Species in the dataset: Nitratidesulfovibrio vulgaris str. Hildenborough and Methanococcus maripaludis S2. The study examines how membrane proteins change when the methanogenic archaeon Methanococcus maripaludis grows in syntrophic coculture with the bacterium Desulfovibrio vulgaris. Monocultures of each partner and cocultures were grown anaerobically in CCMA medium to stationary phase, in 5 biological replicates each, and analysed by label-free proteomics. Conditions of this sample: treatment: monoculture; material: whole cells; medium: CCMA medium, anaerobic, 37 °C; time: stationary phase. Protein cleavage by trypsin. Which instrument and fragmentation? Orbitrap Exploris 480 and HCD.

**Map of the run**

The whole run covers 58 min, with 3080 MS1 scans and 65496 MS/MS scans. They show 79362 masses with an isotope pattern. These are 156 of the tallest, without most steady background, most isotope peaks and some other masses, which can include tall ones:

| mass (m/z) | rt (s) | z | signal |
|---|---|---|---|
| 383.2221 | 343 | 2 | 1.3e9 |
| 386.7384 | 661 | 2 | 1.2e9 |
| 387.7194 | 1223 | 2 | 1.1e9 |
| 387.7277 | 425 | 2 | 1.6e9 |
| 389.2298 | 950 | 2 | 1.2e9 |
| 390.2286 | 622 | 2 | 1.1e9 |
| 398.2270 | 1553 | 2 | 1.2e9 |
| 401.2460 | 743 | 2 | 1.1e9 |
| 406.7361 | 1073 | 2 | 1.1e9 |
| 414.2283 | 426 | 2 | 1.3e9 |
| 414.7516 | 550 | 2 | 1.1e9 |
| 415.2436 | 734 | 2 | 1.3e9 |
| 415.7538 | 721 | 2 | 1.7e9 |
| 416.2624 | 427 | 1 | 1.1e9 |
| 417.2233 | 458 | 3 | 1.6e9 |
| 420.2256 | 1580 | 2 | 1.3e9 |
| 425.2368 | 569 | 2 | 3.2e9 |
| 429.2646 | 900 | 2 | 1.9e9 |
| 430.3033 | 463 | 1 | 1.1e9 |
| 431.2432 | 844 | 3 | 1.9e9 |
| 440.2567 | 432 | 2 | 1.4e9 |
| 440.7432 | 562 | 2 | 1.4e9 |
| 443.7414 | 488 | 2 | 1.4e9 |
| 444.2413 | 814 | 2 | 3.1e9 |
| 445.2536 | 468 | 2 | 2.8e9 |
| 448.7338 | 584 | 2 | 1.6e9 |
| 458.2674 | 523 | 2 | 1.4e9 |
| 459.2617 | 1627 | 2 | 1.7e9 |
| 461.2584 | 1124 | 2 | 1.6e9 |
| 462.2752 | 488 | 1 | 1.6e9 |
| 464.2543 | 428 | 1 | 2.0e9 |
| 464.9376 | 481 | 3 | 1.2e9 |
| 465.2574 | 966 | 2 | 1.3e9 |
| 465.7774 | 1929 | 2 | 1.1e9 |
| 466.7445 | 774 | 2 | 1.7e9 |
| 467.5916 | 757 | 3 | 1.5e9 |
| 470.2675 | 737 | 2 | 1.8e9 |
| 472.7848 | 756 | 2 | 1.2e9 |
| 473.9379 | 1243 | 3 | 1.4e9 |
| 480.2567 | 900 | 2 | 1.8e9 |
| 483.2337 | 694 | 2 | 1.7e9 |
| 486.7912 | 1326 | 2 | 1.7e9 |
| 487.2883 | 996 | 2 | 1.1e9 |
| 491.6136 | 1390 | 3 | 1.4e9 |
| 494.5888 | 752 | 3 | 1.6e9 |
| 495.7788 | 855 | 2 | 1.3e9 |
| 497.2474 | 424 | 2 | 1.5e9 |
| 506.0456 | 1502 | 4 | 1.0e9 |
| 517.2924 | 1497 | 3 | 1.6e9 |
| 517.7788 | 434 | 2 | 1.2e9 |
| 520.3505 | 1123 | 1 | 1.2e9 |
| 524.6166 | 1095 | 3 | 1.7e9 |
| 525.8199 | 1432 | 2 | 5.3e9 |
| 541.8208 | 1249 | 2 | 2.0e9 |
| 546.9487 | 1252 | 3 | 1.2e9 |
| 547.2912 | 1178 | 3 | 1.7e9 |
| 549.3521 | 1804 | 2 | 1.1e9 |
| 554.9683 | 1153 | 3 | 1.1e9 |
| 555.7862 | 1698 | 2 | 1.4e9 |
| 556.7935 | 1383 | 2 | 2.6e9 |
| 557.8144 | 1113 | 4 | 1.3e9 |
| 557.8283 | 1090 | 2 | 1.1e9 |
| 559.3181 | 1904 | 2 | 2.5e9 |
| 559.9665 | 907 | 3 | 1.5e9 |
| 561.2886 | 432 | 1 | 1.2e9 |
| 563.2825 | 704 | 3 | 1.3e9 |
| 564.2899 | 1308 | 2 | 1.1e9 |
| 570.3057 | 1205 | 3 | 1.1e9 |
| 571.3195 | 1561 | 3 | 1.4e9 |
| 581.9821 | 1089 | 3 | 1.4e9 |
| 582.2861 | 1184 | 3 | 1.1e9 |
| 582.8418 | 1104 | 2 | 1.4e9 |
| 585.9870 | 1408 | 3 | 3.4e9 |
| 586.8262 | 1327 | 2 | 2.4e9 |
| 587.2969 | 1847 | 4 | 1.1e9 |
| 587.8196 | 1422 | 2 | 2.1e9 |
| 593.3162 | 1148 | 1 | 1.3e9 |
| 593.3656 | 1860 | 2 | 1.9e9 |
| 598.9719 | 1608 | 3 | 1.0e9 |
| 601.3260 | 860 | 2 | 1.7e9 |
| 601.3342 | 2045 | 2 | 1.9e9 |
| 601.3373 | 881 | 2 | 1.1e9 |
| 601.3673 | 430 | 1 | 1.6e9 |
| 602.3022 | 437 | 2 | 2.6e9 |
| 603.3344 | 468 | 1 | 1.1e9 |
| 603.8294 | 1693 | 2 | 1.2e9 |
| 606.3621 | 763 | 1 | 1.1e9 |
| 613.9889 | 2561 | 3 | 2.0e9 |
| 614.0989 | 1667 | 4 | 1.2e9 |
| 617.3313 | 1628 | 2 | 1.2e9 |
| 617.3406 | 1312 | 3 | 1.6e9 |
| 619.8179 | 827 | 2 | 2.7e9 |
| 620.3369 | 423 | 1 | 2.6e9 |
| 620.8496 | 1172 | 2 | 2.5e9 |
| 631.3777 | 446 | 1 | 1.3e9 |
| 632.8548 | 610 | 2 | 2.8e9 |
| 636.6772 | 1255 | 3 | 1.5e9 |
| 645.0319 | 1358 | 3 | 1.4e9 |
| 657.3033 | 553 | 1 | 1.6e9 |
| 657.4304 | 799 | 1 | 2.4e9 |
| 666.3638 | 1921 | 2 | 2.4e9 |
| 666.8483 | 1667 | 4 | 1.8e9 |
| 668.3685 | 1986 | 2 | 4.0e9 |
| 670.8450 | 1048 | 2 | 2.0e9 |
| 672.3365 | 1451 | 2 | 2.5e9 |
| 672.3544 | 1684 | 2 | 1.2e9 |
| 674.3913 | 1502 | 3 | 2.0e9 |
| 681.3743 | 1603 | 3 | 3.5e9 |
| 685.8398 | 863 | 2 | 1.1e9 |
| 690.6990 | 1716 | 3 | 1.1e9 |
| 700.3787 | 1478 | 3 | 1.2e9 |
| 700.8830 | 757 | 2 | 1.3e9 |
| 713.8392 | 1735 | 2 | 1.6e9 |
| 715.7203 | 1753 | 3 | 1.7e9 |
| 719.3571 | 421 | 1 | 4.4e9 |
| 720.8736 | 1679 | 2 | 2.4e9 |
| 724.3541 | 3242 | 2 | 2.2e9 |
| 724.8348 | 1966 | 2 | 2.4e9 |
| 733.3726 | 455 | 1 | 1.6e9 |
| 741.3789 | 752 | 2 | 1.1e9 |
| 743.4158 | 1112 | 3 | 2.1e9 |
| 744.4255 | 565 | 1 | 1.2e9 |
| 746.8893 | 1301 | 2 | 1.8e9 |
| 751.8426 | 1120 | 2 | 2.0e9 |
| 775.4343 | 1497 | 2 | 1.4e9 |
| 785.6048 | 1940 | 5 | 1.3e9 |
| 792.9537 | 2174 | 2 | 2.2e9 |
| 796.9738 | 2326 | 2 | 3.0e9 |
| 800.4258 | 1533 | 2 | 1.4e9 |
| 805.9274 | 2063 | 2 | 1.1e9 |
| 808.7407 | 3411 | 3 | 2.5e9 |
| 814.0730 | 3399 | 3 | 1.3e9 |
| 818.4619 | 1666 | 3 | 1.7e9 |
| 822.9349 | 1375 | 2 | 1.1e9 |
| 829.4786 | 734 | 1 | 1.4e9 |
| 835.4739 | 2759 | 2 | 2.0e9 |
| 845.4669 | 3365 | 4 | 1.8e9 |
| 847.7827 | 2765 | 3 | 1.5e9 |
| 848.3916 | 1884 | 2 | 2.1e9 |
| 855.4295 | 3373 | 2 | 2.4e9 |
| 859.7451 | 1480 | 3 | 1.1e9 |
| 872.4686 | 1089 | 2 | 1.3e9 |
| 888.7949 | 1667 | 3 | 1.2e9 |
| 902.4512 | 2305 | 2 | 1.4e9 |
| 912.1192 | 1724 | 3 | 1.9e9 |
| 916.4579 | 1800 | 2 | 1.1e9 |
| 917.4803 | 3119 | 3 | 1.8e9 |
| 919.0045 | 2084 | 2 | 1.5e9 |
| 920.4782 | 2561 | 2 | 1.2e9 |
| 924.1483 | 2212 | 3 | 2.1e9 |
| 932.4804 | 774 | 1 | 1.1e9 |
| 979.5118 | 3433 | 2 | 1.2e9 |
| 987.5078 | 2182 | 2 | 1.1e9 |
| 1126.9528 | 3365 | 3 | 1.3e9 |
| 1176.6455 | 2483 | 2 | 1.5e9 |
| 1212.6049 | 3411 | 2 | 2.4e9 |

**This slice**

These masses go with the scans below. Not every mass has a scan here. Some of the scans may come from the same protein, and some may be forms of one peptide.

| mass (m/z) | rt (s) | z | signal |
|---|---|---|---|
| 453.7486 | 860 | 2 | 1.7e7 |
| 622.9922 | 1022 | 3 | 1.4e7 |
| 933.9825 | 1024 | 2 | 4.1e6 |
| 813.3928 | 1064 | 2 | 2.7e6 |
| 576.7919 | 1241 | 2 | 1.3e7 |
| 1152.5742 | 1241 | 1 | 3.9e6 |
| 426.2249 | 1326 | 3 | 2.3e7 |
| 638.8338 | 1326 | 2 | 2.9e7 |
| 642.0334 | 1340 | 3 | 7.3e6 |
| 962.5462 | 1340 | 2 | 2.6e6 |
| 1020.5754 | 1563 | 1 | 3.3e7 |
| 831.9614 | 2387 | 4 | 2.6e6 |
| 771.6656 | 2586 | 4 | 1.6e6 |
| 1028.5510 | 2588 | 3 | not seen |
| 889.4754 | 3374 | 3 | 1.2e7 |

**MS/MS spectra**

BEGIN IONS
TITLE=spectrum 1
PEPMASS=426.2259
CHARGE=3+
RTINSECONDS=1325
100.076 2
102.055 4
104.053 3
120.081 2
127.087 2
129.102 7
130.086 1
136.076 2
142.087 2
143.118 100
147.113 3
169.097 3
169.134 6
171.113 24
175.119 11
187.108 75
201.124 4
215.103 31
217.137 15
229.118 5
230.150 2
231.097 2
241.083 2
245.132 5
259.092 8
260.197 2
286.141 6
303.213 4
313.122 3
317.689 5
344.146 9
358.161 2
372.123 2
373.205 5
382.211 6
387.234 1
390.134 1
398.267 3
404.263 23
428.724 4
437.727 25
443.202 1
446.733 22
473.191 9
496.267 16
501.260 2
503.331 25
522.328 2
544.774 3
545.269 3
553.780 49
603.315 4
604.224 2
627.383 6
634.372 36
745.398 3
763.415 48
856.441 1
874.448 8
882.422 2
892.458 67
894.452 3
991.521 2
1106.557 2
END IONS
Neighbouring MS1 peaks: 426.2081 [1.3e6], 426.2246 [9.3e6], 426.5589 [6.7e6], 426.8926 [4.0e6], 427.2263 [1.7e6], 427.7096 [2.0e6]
Interpretation: AVDVEEMVTKR (99%)
Source protein: DNA/RNA-binding protein Alba (albA, P60850)
Explained peaks: Imm-E = 102.06, Imm-M = 104.05, a2 = 143.12, b2 = 171.11, y1 = 175.12, int VD-CO = 187.11, int VT = 201.12, int VD = 215.10, int VE = 229.12, int TK = 230.15, int EE-CO = 231.10, int EE-H2O = 241.08, int EE = 259.09, b3 = 286.14, y2 = 303.21, y5^2 = 317.69, int DVE = 344.15, int VEE = 358.16, int EEM-H2O = 372.12, y6-H2O^2 = 373.21, y6^2 = 382.21, y3-NH3 = 387.23, int EEM = 390.13, y3 = 404.26, y7-H2O^2 = 437.73, y7^2 = 446.73, int DVEE = 473.19, y8^2 = 496.27, y4 = 503.33, y9-H2O^2 = 544.77, y9-NH3^2 = 545.27, y9^2 = 553.78, y10^2 = 603.32, y5 = 634.37, y6-H2O = 745.40, y6 = 763.42, y7-H2O = 874.45, y7 = 892.46, y8 = 991.52, y9 = 1106.56

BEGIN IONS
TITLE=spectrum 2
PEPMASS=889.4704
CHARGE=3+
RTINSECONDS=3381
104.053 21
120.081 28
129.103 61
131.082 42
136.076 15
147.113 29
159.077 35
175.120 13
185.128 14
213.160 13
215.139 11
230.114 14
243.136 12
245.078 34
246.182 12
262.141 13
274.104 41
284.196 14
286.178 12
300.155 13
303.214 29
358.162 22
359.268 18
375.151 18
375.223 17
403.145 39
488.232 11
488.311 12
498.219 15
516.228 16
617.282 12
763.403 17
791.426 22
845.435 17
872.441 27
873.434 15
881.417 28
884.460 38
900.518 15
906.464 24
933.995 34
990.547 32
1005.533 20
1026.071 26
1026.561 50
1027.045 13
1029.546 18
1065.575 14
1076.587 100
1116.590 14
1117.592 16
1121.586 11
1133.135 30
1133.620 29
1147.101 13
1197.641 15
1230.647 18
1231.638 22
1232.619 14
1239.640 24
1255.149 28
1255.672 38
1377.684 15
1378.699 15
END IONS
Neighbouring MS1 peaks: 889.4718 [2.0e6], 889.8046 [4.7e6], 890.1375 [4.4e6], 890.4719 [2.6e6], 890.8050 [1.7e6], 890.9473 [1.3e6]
Interpretation: GVMNYVLAVITQFNSENAQEVIVK (90%)
Source protein: DNA/RNA-binding protein Alba (albA, P60850)
Explained peaks: Imm-M = 104.05, Imm-F = 120.08, a2 = 129.10, Imm-Y = 136.08, y1 = 147.11, y2 = 246.18, int VLA = 284.20, y3 = 359.27, y8 = 900.52, y9 = 1029.55, y10 = 1116.59, y10 iso1 = 1117.59, y11 = 1230.65, y22^2 = 1255.67, y12 = 1377.68, y12 iso1 = 1378.70

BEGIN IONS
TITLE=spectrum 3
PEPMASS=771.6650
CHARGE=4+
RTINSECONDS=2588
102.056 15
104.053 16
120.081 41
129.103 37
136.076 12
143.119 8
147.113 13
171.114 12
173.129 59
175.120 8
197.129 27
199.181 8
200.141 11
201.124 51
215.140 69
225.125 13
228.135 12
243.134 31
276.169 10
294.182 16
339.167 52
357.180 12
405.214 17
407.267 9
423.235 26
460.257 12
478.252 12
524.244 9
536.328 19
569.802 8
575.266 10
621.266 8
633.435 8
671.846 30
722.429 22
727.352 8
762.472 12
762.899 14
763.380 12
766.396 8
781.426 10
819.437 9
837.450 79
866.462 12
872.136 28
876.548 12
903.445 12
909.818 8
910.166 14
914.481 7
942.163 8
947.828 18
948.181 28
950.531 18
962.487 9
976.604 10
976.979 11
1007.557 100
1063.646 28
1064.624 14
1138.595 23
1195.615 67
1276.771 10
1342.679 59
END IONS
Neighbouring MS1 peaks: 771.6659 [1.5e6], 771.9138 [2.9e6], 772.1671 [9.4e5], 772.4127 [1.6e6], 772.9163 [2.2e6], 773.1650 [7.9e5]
Interpretation: EINLGTDHIQGEDGKSINVSTIEIILFK (90%)
Source protein: DNA/RNA-binding protein Alba (albA, P60850)
Explained peaks: a1 = 102.06, Imm-F = 120.08, y1-H2O = 129.10, y1 = 147.11, a2 = 215.14, b2-H2O = 225.13, b2 = 243.13, y2 = 294.18, b3-H2O = 339.17, b3 = 357.18, y3 = 407.27, y5 = 633.44, y6 = 762.47, y22^3 = 819.44, y24^3 = 872.14, y25^3 = 909.82, y26^3 = 947.83, y8 = 976.60, y9 = 1063.65, y11 = 1276.77
Probably mixed in: TVFGMGIDSVIFTR (2+, m/z 771.91): y1 = 175.12, b2 = 201.12, y2 = 276.17, b4 = 405.21, y3 = 423.24, y7 = 837.45, y8 = 950.53, y9 = 1007.56, y10 = 1138.60, y11 = 1195.62, y12 = 1342.68

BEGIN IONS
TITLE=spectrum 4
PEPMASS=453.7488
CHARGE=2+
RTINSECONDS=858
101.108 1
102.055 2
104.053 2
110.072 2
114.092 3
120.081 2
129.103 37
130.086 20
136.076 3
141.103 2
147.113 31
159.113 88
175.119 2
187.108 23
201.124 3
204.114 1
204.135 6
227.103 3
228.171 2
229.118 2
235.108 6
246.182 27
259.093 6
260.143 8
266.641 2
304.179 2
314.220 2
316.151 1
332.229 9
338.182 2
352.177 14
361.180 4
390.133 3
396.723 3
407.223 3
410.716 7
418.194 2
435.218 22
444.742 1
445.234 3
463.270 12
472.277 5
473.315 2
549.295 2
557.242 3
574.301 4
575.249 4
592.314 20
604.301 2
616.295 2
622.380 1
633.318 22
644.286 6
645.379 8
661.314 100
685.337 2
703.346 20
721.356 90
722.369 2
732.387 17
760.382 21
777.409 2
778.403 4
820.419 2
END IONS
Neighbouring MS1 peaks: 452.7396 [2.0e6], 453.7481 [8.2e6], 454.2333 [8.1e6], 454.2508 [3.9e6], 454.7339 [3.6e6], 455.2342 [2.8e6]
Interpretation: RFMPEVK (99%)
Source protein: DNA/RNA-binding protein Alba (albA, P60850)
Explained peaks: Imm-K = 101.11, Imm-E = 102.06, Imm-M = 104.05, Imm-F = 120.08, y1-H2O = 129.10, y1-NH3 = 130.09, y1 = 147.11, y2-H2O = 228.17, y2 = 246.18, b4^2 = 266.64, b2 = 304.18, a3 = 407.22, b3-NH3 = 418.19, b3 = 435.22, prec-H2O^2 = 444.74, prec-NH3^2 = 445.23, y4 = 472.28, a5 = 633.32, b5-NH3 = 644.29, b5 = 661.31, a6 = 732.39, b6 = 760.38

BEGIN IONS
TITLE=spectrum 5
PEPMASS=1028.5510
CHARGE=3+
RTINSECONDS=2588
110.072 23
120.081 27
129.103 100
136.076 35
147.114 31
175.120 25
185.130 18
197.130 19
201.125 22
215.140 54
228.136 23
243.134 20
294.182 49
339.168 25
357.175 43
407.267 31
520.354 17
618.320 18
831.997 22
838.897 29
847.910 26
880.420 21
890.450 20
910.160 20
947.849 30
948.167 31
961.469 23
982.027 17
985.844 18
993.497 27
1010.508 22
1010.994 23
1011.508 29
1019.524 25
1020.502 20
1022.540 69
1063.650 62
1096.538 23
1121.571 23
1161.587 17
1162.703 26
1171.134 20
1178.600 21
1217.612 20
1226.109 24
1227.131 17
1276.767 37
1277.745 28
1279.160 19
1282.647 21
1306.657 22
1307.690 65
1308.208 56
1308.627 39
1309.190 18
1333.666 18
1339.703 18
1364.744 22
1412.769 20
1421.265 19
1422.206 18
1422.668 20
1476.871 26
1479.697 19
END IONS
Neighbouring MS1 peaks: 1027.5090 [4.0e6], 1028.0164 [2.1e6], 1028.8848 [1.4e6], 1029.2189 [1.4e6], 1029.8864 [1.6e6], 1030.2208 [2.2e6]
The same neutral mass as scan 3, at another charge and at about the same time. Recurring here: that scan's b2, b3, y1, y2, y3, y9 and y11.
Interpretation: EINLGTDHIQGEDGKSINVSTIEIILFK (99%)
Source protein: DNA/RNA-binding protein Alba (albA, P60850)
Explained peaks: Imm-H = 110.07, Imm-F = 120.08, y1-H2O = 129.10, y1 = 147.11, int SI = 201.13, a2 = 215.14, int IN = 228.14, b2 = 243.13, y2 = 294.18, b3-H2O = 339.17, b3 = 357.18, y3 = 407.27, y4 = 520.35, b16-H2O^2 = 838.90, b16^2 = 847.91, b8 = 880.42, b18^2 = 961.47, y18^2 = 982.03, b9 = 993.50, b19^2 = 1010.99, prec-H2O^3 = 1022.54, y9 = 1063.65, b21-NH3^2 = 1096.54, b10 = 1121.57, b22^2 = 1161.59, y10 = 1162.70, y21^2 = 1171.13, b11 = 1178.60, b23-NH3^2 = 1217.61, b23^2 = 1226.11, y11 = 1276.77, y23^2 = 1279.16, b24^2 = 1282.65, y24^2 = 1307.69, y26^2 = 1421.27, b13 = 1422.67, y13 = 1476.87, b14 = 1479.70

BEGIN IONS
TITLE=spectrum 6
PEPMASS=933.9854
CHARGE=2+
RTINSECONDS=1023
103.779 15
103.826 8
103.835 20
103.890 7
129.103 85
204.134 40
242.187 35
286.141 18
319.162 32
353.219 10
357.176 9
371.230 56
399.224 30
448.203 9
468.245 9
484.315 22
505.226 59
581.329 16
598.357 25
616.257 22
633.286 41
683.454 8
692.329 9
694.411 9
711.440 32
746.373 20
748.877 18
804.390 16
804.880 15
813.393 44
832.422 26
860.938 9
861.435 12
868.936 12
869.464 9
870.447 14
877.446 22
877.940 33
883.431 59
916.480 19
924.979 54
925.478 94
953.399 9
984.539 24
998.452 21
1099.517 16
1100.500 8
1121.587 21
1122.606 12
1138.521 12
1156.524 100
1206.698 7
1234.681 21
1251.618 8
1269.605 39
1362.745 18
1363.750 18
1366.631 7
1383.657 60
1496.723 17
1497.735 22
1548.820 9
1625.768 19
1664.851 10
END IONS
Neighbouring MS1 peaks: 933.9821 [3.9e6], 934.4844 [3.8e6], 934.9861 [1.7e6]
Interpretation: IKEINLGTDHIQGEDGK (99%)
Source protein: DNA/RNA-binding protein Alba (albA, P60850)
Explained peaks: y1-H2O = 129.10, y2 = 204.13, b2 = 242.19, y3 = 319.16, b3-H2O = 353.22, int EIN = 357.18, b3 = 371.23, y4 = 448.20, b4 = 484.32, y5 = 505.23, b5-NH3 = 581.33, b5 = 598.36, y6-NH3 = 616.26, y6 = 633.29, y13^2 = 692.33, b6-NH3 = 694.41, b6 = 711.44, y7 = 746.37, y14^2 = 748.88, y15-H2O^2 = 804.39, y15-NH3^2 = 804.88, y15^2 = 813.39, b15^2 = 832.42, b16^2 = 860.94, b16^2 iso1 = 861.44, y16-NH3^2 = 868.94, y16^2 = 877.45, y16^2 iso1 = 877.94, y8 = 883.43, prec-H2O^2 = 924.98, prec-NH3^2 = 925.48, b9 = 984.54, y9 = 998.45, y10 = 1099.52, b10 = 1121.59, y11-H2O = 1138.52, y11 = 1156.52, b11 = 1234.68, y12-H2O = 1251.62, y12 = 1269.61, b12 = 1362.75, b12 iso1 = 1363.75, y13-NH3 = 1366.63, y13 = 1383.66, y14 = 1496.72, y14 iso1 = 1497.74, b14 = 1548.82, y15 = 1625.77

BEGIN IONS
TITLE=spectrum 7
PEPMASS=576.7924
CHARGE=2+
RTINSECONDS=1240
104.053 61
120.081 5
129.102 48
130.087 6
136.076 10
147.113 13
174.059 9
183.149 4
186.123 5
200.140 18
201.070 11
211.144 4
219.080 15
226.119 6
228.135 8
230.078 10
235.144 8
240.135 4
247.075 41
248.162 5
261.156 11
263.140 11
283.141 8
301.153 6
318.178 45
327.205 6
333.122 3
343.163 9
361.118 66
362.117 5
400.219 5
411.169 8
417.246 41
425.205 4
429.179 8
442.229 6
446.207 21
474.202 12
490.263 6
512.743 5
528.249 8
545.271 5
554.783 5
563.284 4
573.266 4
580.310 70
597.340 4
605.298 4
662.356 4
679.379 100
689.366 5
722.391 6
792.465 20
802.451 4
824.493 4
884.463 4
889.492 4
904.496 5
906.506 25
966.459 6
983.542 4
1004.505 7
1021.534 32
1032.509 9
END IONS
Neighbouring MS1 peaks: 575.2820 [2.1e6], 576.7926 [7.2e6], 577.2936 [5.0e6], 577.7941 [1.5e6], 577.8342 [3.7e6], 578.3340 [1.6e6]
Interpretation: MDNIVYVGNK (99%)
Source protein: DNA/RNA-binding protein Alba (albA, P60850)
Explained peaks: Imm-M = 104.05, y1-H2O = 129.10, y1-NH3 = 130.09, Imm-Y = 136.08, y1 = 147.11, int NI-CO = 200.14, a2 = 219.08, int NI = 228.14, int DN = 230.08, int VY-CO = 235.14, b2 = 247.08, y2 = 261.16, int VY = 263.14, y3-NH3 = 301.15, y3 = 318.18, int NIV = 327.21, a3 = 333.12, int DNI = 343.16, b3 = 361.12, y4-NH3 = 400.22, y4 = 417.25, int DNIV = 442.23, a4 = 446.21, b4 = 474.20, y5-NH3 = 563.28, b5 = 573.27, y5 = 580.31, y6-NH3 = 662.36, y6 = 679.38, y7 = 792.47, y8 = 906.51, y9-NH3 = 1004.51, y9 = 1021.53

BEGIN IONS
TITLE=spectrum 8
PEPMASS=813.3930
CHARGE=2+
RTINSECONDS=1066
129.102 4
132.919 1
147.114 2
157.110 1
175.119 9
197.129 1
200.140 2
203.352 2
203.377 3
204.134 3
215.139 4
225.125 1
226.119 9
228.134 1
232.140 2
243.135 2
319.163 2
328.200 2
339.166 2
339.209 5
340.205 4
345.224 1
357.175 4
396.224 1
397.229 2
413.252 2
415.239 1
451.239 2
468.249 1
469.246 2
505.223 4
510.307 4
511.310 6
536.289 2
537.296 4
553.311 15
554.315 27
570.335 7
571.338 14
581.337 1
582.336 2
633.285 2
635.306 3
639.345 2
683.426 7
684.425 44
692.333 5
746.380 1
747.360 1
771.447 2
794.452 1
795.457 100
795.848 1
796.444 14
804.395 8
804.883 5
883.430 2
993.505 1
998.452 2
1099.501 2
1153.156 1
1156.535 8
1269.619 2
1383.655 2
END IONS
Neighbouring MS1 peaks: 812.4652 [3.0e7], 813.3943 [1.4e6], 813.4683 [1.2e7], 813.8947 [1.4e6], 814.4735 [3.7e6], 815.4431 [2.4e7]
Compared with scan 6, this peptide measures about 241.18 Da lighter. The peaks in common include that scan's y7, y8, y9, y10, y11, y12, y13 and y13^2. Shifted by that mass: scan 6's b4 to 243.14 (b2 here), b5 to 357.18 (b3 here), b11 to 993.51 (b9 here).
Interpretation: EINLGTDHIQGEDGK (99%)
Source protein: DNA/RNA-binding protein Alba (albA, P60850)
Explained peaks: y1-H2O = 129.10, y1 = 147.11, y2 = 204.13, a2 = 215.14, b2-H2O = 225.13, b2 = 243.14, y3 = 319.16, b3-H2O = 339.17, b3 = 357.18, y5 = 505.22, y6 = 633.29, y12^2 = 635.31, y13^2 = 692.33, y7 = 746.38, prec-H2O^2 = 804.40, prec-NH3^2 = 804.88, y8 = 883.43, b9 = 993.51, y9 = 998.45, y10 = 1099.50, y11 = 1156.54, y12 = 1269.62, y13 = 1383.66

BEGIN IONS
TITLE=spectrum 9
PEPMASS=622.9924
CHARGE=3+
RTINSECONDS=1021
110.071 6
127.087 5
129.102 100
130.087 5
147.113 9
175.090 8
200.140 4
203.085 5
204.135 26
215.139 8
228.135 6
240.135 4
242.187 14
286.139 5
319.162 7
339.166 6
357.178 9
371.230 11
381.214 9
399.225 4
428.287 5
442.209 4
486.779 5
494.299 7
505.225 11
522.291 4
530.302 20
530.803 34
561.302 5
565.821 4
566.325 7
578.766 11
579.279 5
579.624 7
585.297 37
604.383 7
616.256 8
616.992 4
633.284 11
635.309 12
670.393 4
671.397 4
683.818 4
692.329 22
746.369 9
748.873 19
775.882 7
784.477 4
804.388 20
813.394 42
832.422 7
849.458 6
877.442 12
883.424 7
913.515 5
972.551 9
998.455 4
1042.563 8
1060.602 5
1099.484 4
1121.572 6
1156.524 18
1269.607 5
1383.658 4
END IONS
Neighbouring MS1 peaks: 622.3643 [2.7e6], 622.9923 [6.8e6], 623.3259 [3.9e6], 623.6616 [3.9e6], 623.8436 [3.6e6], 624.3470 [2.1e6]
The same neutral mass as scan 6, at another charge and at about the same time. The peaks in common include that scan's y9, y11, y12, y13, y13^2, y14^2, y15^2 and y16^2.
Interpretation: IKEINLGTDHIQGEDGK (99%)
Source protein: DNA/RNA-binding protein Alba (albA, P60850)
Explained peaks: Imm-H = 110.07, y1-H2O = 129.10, y1-NH3 = 130.09, y1 = 147.11, int IN-CO = 200.14, y2 = 204.14, int IN = 228.14, b2 = 242.19, y3 = 319.16, int EIN-H2O = 339.17, int EIN = 357.18, b3 = 371.23, y5 = 505.23, b10^2 = 561.30, y11^2 = 578.77, y16^3 = 585.30, y6-NH3 = 616.26, prec-H2O^3 = 616.99, y6 = 633.28, y12^2 = 635.31, y13-NH3^2 = 683.82, y13^2 = 692.33, y7 = 746.37, y14^2 = 748.87, y15-H2O^2 = 804.39, y15^2 = 813.39, b15^2 = 832.42, y16^2 = 877.44, y8 = 883.42, y9 = 998.46, y11 = 1156.52, y12 = 1269.61, y13 = 1383.66

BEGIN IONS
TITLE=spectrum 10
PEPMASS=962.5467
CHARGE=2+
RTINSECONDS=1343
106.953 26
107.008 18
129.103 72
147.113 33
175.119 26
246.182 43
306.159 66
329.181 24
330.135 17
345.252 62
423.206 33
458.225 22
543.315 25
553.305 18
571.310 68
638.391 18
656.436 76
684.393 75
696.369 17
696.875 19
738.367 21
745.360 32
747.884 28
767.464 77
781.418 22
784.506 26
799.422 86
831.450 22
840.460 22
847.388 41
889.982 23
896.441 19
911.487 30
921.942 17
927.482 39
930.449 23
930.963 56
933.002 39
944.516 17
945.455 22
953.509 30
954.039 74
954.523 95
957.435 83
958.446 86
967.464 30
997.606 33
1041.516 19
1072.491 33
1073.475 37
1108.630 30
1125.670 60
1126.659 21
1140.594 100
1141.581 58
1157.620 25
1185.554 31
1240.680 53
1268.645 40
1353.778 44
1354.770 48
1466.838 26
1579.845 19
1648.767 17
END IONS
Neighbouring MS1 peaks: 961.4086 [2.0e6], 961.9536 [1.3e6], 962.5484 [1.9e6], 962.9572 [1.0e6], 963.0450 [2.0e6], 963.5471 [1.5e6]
Interpretation: KAEELLDQNVQPTIVVK (75%)
Explained peaks: y1-H2O = 129.10, y1 = 147.11, y2 = 246.18, b3 = 329.18, y3 = 345.25, b4 = 458.23, a5 = 543.32, b5-H2O = 553.31, b5 = 571.31, y6 = 656.44, b6 = 684.39, y7-NH3 = 767.46, b7-H2O = 781.42, y7 = 784.51, b7 = 799.42, b15-NH3^2 = 831.45, y16-NH3^2 = 889.98, b8 = 927.48, prec-NH3^2 = 954.04, y9 = 997.61, b9 = 1041.52, y10-NH3 = 1108.63, y10 = 1125.67, b10 = 1140.59, y11 = 1240.68, b11 = 1268.65, y12 = 1353.78, y12 iso1 = 1354.77, b14 = 1579.85

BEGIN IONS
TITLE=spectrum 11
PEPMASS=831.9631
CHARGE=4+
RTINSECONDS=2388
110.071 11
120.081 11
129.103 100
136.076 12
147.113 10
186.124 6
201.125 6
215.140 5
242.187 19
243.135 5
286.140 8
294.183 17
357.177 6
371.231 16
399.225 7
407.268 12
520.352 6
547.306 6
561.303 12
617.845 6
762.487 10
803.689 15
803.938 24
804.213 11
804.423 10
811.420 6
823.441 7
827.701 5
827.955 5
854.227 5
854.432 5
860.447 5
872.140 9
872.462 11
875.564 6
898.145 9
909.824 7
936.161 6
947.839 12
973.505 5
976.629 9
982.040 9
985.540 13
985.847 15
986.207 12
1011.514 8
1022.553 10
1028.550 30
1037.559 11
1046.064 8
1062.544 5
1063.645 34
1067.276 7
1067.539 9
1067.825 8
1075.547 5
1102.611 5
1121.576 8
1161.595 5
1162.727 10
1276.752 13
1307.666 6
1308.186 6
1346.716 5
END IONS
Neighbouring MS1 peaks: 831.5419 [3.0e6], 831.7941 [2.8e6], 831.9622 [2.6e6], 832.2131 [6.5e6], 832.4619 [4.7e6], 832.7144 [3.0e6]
Compared with scan 5, the neutral mass is about 241.19 Da heavier. Shared peaks include scan 5's y1, y2, y3, y4, y9, y10, y11 and y18^2. Moved by the same mass, divided by the ion's charge: scan 5's b23^2 to 1346.72 (b25^2 here).
Interpretation: IKEINLGTDHIQGEDGKSINVSTIEIILFK (99%)
Source protein: DNA/RNA-binding protein Alba (albA, P60850)
Explained peaks: Imm-H = 110.07, Imm-F = 120.08, y1-H2O = 129.10, y1 = 147.11, int GK = 186.12, int SI = 201.13, int TI = 215.14, b2 = 242.19, int EI = 243.14, y2 = 294.18, int EIN = 357.18, b3 = 371.23, y3 = 407.27, y4 = 520.35, b10^2 = 561.30, b11^2 = 617.85, y6 = 762.49, y29^4 = 803.69, y29^4 iso1 = 803.94, prec-NH3^4 = 827.70, prec-NH3^4 iso1 = 827.96, y24^3 = 872.14, y7 = 875.56, b25^3 = 898.15, y25^3 = 909.82, y26^3 = 947.84, b27^3 = 973.51, y18^2 = 982.04, y27^3 = 985.54, y28^3 = 1028.55, y19-NH3^2 = 1037.56, y19^2 = 1046.06, y9 = 1063.65, y20^2 = 1102.61, y10 = 1162.73, y11 = 1276.75, b25^2 = 1346.72

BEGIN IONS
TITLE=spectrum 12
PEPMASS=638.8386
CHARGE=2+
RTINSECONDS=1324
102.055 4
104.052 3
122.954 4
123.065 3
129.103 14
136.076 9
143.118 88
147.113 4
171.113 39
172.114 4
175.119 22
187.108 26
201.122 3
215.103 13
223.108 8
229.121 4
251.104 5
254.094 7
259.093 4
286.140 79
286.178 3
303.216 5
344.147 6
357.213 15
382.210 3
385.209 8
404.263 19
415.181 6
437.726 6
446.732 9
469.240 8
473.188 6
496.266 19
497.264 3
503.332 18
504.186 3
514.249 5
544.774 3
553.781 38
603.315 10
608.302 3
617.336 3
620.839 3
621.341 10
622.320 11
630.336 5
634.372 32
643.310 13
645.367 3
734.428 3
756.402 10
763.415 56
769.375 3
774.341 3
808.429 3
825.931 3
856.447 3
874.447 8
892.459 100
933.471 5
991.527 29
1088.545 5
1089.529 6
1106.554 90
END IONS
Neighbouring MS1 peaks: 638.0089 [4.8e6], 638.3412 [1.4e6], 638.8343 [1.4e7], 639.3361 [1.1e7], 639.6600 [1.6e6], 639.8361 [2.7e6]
Same neutral mass as scan 1, at another charge and at about the same time. The peaks in common include scan 1's y6^2, y7, y7^2, y8, y8^2, y9, y9^2 and y10^2.
Interpretation: AVDVEEMVTKR (90%)
Source protein: DNA/RNA-binding protein Alba (albA, P60850)
Explained peaks: Imm-E = 102.06, Imm-M = 104.05, a2 = 143.12, b2 = 171.11, y1 = 175.12, int VD-CO = 187.11, int VT = 201.12, int VD = 215.10, int VE = 229.12, int EE = 259.09, b3 = 286.14, y2 = 303.22, int DVE = 344.15, a4 = 357.21, y6^2 = 382.21, b4 = 385.21, y3 = 404.26, y7-H2O^2 = 437.73, y7^2 = 446.73, int DVEE = 473.19, y8^2 = 496.27, y4 = 503.33, b5 = 514.25, y9-H2O^2 = 544.77, y9^2 = 553.78, y10^2 = 603.32, y5 = 634.37, y6 = 763.42, b7 = 774.34, y7-H2O = 874.45, y7 = 892.46, y8 = 991.53, y9-H2O = 1088.55, y9-NH3 = 1089.53, y9 = 1106.55

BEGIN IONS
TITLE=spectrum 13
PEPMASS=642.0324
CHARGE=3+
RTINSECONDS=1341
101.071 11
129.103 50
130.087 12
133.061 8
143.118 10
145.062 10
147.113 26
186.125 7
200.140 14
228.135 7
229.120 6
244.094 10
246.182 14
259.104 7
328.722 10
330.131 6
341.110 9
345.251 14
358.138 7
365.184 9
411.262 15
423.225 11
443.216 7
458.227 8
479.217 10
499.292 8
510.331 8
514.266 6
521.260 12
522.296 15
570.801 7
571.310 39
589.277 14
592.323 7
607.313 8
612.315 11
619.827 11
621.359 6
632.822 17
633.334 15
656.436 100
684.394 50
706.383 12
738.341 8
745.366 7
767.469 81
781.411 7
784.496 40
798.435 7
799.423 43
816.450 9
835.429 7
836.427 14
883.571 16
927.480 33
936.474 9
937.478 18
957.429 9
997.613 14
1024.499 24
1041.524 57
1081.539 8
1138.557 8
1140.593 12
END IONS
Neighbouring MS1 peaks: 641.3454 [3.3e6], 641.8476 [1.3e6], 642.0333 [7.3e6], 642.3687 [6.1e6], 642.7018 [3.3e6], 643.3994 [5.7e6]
Interpretation: KAEELLDQNVQPTIVVK (75%)
Explained peaks: Imm-Q = 101.07, y1-H2O = 129.10, y1-NH3 = 130.09, y1 = 147.11, b2 = 200.14, int VQ = 228.14, int LD = 229.12, int DQ = 244.09, y2 = 246.18, y6^2 = 328.72, int AEE = 330.13, y3 = 345.25, int DQN = 358.14, int PTIV = 411.26, int AEEL = 443.22, b4 = 458.23, int PTIVV = 510.33, b10^2 = 570.80, b5 = 571.31, y6 = 656.44, b6 = 684.39, y7-NH3 = 767.47, b7-H2O = 781.41, y7 = 784.50, b7 = 799.42, y8 = 883.57, b8 = 927.48, y9 = 997.61, b9-NH3 = 1024.50, b9 = 1041.52, b10 = 1140.59

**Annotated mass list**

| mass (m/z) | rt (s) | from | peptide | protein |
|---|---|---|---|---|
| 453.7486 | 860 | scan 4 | RFMPEVK | albA |
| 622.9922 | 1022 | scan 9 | IKEINLGTDHIQGEDGK | albA |
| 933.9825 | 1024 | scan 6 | IKEINLGTDHIQGEDGK | albA |
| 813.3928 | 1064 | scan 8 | EINLGTDHIQGEDGK | albA |
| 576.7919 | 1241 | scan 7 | MDNIVYVGNK | albA |
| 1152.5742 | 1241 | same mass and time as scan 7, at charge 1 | MDNIVYVGNK | albA |
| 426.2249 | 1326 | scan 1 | AVDVEEMVTKR | albA |
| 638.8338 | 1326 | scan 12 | AVDVEEMVTKR | albA |
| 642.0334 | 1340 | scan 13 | KAEELLDQNVQPTIVVK (uncertain) | - |
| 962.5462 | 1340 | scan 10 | KAEELLDQNVQPTIVVK (uncertain) | - |
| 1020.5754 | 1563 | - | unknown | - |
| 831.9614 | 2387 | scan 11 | IKEINLGTDHIQGEDGKSINVSTIEIILFK | albA |
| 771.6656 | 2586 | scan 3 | EINLGTDHIQGEDGKSINVSTIEIILFK | albA |
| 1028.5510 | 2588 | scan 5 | EINLGTDHIQGEDGKSINVSTIEIILFK | albA |
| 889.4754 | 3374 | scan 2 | GVMNYVLAVITQFNSENAQEVIVK | albA |

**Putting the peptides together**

- Scans 1, 2, 3, 4, 5, 6, 7, 8, 9, 11 and 12: 8 peptides of DNA/RNA-binding protein Alba (albA, P60850). These scans cover residues 1-34 and 43-89 of its 89 residues.